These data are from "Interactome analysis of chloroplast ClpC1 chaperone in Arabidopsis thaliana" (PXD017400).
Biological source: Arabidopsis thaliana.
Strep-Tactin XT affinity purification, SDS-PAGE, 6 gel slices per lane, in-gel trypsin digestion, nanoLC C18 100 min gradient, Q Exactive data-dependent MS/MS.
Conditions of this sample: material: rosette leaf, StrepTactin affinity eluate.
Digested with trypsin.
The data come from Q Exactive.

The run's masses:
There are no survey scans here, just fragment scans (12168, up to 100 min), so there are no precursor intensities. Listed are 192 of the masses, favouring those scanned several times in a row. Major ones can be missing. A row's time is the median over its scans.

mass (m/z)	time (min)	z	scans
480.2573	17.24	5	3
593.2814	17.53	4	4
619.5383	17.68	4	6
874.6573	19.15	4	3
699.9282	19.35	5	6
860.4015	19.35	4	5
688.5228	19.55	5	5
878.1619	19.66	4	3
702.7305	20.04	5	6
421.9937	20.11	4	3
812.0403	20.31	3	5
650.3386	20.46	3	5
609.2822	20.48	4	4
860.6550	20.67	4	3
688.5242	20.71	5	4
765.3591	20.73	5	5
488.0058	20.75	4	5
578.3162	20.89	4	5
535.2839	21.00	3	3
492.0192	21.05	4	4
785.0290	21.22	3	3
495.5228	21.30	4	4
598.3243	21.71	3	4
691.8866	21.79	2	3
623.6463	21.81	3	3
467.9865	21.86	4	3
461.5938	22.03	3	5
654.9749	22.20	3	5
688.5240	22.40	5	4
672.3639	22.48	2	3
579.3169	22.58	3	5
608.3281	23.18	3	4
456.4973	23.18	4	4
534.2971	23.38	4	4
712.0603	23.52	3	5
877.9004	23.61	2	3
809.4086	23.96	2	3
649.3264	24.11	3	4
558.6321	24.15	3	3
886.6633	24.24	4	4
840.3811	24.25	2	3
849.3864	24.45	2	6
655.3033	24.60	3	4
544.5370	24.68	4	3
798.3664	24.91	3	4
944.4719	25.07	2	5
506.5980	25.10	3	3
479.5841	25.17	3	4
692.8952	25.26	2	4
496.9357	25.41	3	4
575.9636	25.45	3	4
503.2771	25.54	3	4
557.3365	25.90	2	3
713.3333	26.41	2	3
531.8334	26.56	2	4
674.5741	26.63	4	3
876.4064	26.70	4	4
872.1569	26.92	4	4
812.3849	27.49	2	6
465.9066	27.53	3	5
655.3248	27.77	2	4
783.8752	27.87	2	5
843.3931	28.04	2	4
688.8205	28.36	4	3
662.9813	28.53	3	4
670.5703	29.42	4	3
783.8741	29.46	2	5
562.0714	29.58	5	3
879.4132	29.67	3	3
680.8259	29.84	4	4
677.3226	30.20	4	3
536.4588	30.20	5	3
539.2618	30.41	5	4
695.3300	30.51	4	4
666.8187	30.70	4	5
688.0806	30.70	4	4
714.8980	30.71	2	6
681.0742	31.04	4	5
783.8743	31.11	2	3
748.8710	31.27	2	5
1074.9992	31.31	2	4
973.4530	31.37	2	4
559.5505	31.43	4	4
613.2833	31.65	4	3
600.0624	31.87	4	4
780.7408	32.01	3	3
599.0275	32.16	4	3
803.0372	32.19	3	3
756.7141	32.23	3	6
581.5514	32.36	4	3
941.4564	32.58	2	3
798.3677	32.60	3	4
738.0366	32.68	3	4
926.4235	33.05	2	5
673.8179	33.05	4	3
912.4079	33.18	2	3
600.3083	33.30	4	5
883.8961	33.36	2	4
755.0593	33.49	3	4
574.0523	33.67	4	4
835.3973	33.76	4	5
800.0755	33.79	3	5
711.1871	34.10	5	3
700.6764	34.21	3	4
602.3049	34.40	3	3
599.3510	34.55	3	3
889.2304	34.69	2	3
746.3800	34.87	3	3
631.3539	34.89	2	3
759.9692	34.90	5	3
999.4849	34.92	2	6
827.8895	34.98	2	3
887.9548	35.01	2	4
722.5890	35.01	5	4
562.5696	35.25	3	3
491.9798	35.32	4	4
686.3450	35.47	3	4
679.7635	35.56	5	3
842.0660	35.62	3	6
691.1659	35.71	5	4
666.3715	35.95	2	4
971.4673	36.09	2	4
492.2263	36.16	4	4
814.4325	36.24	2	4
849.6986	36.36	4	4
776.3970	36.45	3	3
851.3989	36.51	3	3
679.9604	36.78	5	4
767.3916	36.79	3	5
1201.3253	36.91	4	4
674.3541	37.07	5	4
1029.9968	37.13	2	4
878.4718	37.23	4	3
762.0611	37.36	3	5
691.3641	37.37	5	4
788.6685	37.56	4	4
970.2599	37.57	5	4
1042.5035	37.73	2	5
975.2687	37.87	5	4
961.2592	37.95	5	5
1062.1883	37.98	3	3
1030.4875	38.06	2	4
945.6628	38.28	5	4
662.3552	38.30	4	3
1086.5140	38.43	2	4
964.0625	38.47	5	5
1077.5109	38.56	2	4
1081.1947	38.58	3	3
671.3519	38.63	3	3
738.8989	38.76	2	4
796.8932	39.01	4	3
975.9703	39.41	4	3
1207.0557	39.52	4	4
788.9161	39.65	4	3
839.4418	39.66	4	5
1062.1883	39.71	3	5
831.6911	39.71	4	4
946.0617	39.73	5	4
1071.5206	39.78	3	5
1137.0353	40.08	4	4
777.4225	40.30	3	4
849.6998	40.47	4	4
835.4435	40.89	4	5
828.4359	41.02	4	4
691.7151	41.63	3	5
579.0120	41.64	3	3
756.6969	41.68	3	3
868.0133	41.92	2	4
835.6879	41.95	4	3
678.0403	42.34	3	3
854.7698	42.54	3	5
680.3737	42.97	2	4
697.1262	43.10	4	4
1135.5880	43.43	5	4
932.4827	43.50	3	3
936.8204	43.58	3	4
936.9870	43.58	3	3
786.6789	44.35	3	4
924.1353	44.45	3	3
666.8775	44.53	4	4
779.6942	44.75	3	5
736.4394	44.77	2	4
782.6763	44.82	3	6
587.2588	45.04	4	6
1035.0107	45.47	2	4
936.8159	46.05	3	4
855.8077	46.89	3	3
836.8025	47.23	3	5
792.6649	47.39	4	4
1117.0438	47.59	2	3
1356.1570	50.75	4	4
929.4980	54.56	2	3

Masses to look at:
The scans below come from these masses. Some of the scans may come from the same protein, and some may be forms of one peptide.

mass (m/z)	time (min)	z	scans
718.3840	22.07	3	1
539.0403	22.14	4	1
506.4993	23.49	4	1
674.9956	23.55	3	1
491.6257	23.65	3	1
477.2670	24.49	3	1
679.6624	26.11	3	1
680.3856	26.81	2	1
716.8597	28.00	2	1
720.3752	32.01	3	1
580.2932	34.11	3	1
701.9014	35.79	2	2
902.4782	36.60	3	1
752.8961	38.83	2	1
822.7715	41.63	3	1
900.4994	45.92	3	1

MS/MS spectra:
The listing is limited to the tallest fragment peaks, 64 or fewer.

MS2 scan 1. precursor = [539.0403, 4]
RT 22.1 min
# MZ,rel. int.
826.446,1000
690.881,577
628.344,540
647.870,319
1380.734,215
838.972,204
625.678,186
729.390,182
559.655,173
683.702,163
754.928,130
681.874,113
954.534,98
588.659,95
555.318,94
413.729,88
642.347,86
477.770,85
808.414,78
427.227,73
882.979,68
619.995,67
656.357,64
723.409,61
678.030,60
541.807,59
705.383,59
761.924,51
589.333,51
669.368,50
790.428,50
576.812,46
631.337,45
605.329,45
Peak labels:
413.73: y7++
477.77: y8++
555.32: internal PLTDK
559.66: y15+++
576.81: y10-H2O++
588.66: y16+++
628.34: y5
631.34: y17+++
642.35: y11++
681.87: y12-H2O++
690.88: y12++
729.39: y6
754.93: y13++
790.43: y14++
826.45: y7
838.97: y15++
954.53: y8
1380.73: y12
First choice: NFQSPAKPLTDKPTPELNR (firm)

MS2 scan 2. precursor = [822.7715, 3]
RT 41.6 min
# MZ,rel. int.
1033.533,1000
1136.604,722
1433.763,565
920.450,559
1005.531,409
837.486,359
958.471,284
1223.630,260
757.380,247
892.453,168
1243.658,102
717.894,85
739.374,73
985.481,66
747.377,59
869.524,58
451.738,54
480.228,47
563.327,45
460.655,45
Peak labels:
739.37: b7-H2O
757.38: b7
837.49: y7
892.45: a8
920.45: b8
1005.53: a9
1033.53: b9
1136.60: y10
1223.63: y11
1243.66: b11
1433.76: y13
First choice: REVEVGSYLPLSPSDPSFVLFK (good)

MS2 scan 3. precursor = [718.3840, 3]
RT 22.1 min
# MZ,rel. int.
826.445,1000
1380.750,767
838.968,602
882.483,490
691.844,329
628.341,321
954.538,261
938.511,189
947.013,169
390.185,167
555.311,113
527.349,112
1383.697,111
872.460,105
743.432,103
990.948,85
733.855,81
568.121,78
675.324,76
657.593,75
Same neutral mass as scan 1, in a different charge state and at about the same time. Shared peaks include scan 1's y5, y7, y8, y12 and y15++.
Peak labels:
555.31: internal PLTDK
628.34: y5
826.45: y7
838.97: y15++
882.48: y16++
954.54: y8
1380.75: y12
First choice: NFQSPAKPLTDKPTPELNR (good)

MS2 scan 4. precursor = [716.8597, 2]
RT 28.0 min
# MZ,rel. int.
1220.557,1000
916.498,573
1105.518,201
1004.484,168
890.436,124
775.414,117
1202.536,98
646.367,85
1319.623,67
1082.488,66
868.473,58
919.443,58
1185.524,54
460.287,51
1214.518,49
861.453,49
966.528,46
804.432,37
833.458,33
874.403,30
Peak labels:
460.29: y4
646.37: y5
775.41: y6
890.44: y7
1004.48: y8
1105.52: y9
1202.54: y10-H2O
1220.56: y10
1319.62: y11
First choice: IVDTNDEWIATR (firm)

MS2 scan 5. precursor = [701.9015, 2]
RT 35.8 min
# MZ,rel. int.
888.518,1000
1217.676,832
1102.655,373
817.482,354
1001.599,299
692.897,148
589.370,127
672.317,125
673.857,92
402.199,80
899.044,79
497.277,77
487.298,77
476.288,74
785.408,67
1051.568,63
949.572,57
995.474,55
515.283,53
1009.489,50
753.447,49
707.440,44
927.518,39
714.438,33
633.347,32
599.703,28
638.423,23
Peak labels:
402.20: b4
476.29: y4
497.28: b5-H2O
515.28: b5
589.37: y5
692.90: prec-H2O++
817.48: y7
888.52: y8
927.52: b9
1001.60: y9
1102.66: y10
1217.68: y11
First choice: GKDTIADIITSIR (firm)

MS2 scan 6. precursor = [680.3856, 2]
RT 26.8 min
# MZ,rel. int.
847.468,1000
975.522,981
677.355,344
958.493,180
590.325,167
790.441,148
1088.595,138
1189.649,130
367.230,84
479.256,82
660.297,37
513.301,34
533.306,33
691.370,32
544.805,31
Peak labels:
367.23: b4-H2O
479.26: y10-H2O++
513.30: b5
533.31: y5
544.81: y11++
590.33: y6
677.36: y7
790.44: y8
847.47: y9
958.49: y10-NH3
975.52: y10
1088.60: y11
1189.65: y12
First choice: VATIQGLSGTGSLR (firm)

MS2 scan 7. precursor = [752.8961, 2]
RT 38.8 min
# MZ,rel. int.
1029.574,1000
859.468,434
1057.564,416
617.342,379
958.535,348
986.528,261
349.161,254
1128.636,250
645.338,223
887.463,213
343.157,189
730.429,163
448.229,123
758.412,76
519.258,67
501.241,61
Peak labels:
448.23: y4
519.26: y5
859.47: a9
887.46: b9
958.54: a10
986.53: b10
1029.57: a11
1057.56: b11
First choice: ATDVMIAGKVAVIC[Carbamidomethyl]G (tentative)

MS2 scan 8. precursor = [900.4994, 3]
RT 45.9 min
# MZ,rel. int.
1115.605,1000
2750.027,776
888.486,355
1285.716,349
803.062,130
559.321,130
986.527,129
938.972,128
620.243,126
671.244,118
Peak labels:
559.32: y5
888.49: y8
1115.61: y11
1285.72: y13
First choice: TQFGKLDILVNNAGIGGIITDAEALR (tentative)

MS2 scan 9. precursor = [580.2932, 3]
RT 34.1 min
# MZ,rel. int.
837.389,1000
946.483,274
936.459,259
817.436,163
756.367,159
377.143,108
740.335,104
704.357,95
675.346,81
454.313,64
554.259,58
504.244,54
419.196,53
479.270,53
Peak labels:
377.14: internal FND
419.20: y6++
554.26: y4
740.34: y5
756.37: y12++
837.39: y6
936.46: y7
First choice: NIFNDAKVPWSEYR (good)

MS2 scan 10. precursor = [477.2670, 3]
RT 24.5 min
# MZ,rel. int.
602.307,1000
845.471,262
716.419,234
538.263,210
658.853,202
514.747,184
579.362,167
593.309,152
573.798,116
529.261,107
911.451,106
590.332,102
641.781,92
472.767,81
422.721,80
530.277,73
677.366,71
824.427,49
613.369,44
Peak labels:
472.77: y7++
530.28: y8++
573.80: y9++
579.36: y4
593.31: y10-H2O++
602.31: y10++
658.85: y11++
716.42: y5
845.47: y6
First choice: LIGSDVEHYIRK (firm)

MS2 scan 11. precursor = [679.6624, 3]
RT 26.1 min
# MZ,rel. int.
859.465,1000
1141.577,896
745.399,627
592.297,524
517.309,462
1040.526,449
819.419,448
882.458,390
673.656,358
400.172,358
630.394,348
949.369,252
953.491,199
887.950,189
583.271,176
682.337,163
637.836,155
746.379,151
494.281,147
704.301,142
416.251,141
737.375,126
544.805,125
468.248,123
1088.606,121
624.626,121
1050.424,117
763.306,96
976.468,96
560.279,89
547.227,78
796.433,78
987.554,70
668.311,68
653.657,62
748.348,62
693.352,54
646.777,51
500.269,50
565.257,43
Peak labels:
494.28: y9++
517.31: y5
544.81: y10++
547.23: b4
592.30: y16+++
630.39: y6
637.84: y12++
646.78: b11++
673.66: prec-H2O+++
693.35: y13-H2O++
704.30: b12++
737.38: y14-NH3++
763.31: b6
819.42: y15++
859.47: y8
887.95: y16++
949.37: b8
987.55: y9
1050.42: b9
1088.61: y10
First choice: FDHFSEGETKNDLTGLAR (firm)
Another precursor seems to contribute: SQTSASLVDFSSK (2+), giving y4 468.25, y5 583.27, y6 682.34, y8 882.46, y9 953.49, y10 1040.53, y11 1141.58

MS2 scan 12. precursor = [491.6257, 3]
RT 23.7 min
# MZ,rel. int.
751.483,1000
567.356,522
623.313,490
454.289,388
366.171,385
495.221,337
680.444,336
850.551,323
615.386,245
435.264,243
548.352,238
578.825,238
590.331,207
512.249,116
Peak labels:
366.17: b3
495.22: b4
567.36: y5
578.83: b10++
623.31: b5
680.44: y6
751.48: y7
850.55: y8
First choice: HLDEKVALLHLGK (firm)

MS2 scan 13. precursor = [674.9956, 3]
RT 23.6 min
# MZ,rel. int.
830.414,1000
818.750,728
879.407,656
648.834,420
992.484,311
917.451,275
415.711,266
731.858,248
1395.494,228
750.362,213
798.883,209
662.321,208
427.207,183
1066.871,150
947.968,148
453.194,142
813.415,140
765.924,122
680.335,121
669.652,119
Peak labels:
415.71: y8++
427.21: b4
453.19: internal PPEE
662.32: y6
750.36: b7
798.88: y15++
830.41: y8
879.41: b8
917.45: y9
992.48: b9
First choice: AFAHPPEELNSPASHFSGK (good)

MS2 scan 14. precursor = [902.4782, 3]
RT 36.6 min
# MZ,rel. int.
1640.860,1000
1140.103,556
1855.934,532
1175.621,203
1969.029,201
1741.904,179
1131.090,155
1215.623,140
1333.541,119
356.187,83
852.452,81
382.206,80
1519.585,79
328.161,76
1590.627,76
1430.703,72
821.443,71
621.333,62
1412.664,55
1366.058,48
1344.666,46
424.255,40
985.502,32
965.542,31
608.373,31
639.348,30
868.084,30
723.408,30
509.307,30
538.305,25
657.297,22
Peak labels:
356.19: b4
424.26: internal PNVI
509.31: y4
608.37: y5
639.35: internal PNVINT
723.41: y6
852.45: y7
965.54: y8
1131.09: y20-H2O++
1140.10: y20++
1175.62: y21++
1215.62: y10
1430.70: y12
1640.86: y14
1741.90: y15
1855.93: y16
1969.03: y17
First choice: ANAVAPNVINTPLSQSYLEDVSFKK (firm)

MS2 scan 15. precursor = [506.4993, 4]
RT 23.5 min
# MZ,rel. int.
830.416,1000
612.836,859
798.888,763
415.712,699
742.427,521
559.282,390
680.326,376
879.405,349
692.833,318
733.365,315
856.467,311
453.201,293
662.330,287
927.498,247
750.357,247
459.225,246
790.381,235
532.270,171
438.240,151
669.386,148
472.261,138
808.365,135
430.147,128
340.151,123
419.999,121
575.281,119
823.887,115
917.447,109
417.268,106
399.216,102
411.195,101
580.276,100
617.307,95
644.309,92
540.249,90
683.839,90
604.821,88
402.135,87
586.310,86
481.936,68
The same neutral mass as scan 13, in a different charge state and at about the same time. Shared peaks include scan 13's b7, b8, y6, y8, y8++, y9 and y15++.
Peak labels:
415.71: y8++
438.24: y4
453.20: internal PPEE
459.23: y9++
644.31: y6-H2O
662.33: y6
680.33: internal PPEELN
692.83: y13-H2O++
733.37: y7
750.36: b7
790.38: y15-NH3++
798.89: y15++
830.42: y8
879.41: b8
917.45: y9
First choice: AFAHPPEELNSPASHFSGK (good)

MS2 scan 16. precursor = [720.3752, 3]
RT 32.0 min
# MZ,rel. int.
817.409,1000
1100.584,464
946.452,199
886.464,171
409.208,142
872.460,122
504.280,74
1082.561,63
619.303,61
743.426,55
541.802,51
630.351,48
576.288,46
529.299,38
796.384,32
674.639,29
Peak labels:
409.21: y7++
504.28: y4
619.30: y5
630.35: b6
743.43: b7
817.41: y7
872.46: b8
946.45: y8
1082.56: b10-H2O
1100.58: b10
First choice: TLTGKEIEIDIEPTDTIDR (good)

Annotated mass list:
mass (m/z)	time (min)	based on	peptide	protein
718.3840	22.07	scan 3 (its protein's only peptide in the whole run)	NFQSPAKPLTDKPTPELNR	WLIN2A (rests on one peptide)
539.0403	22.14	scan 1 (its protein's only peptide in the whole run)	NFQSPAKPLTDKPTPELNR	WLIN2A (rests on one peptide)
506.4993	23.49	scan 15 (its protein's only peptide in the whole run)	AFAHPPEELNSPASHFSGK	MJK13.11 (rests on one peptide)
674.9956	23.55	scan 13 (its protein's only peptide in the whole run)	AFAHPPEELNSPASHFSGK	MJK13.11 (rests on one peptide)
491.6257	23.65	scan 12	HLDEKVALLHLGK	SAHH1
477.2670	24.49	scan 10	LIGSDVEHYIRK	ndhM
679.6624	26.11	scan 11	FDHFSEGETKNDLTGLAR	VHA-D
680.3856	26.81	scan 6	VATIQGLSGTGSLR	ASP5
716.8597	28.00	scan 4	IVDTNDEWIATR	At1g62640
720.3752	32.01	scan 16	TLTGKEIEIDIEPTDTIDR	RUB2 (or a close relative)
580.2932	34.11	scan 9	NIFNDAKVPWSEYR	ASP5
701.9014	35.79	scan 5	GKDTIADIITSIR	rps8
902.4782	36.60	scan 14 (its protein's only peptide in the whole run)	ANAVAPNVINTPLSQSYLEDVSFKK	At2g29340 (rests on one peptide)
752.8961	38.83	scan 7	ATDVMIAGKVAVIC[Carbamidomethyl]G (uncertain)	SAHH1 (or a close relative), if the peptide is right
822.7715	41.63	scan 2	REVEVGSYLPLSPSDPSFVLFK	PPD6
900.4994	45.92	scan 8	TQFGKLDILVNNAGIGGIITDAEALR (uncertain)	SDR1, if the peptide is right

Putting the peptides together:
- Scans 6 and 9: 2 peptides of Aspartate aminotransferase, chloroplastic (ASP5, P46248). These scans cover residues 146-159 and 186-199 of its 453 residues.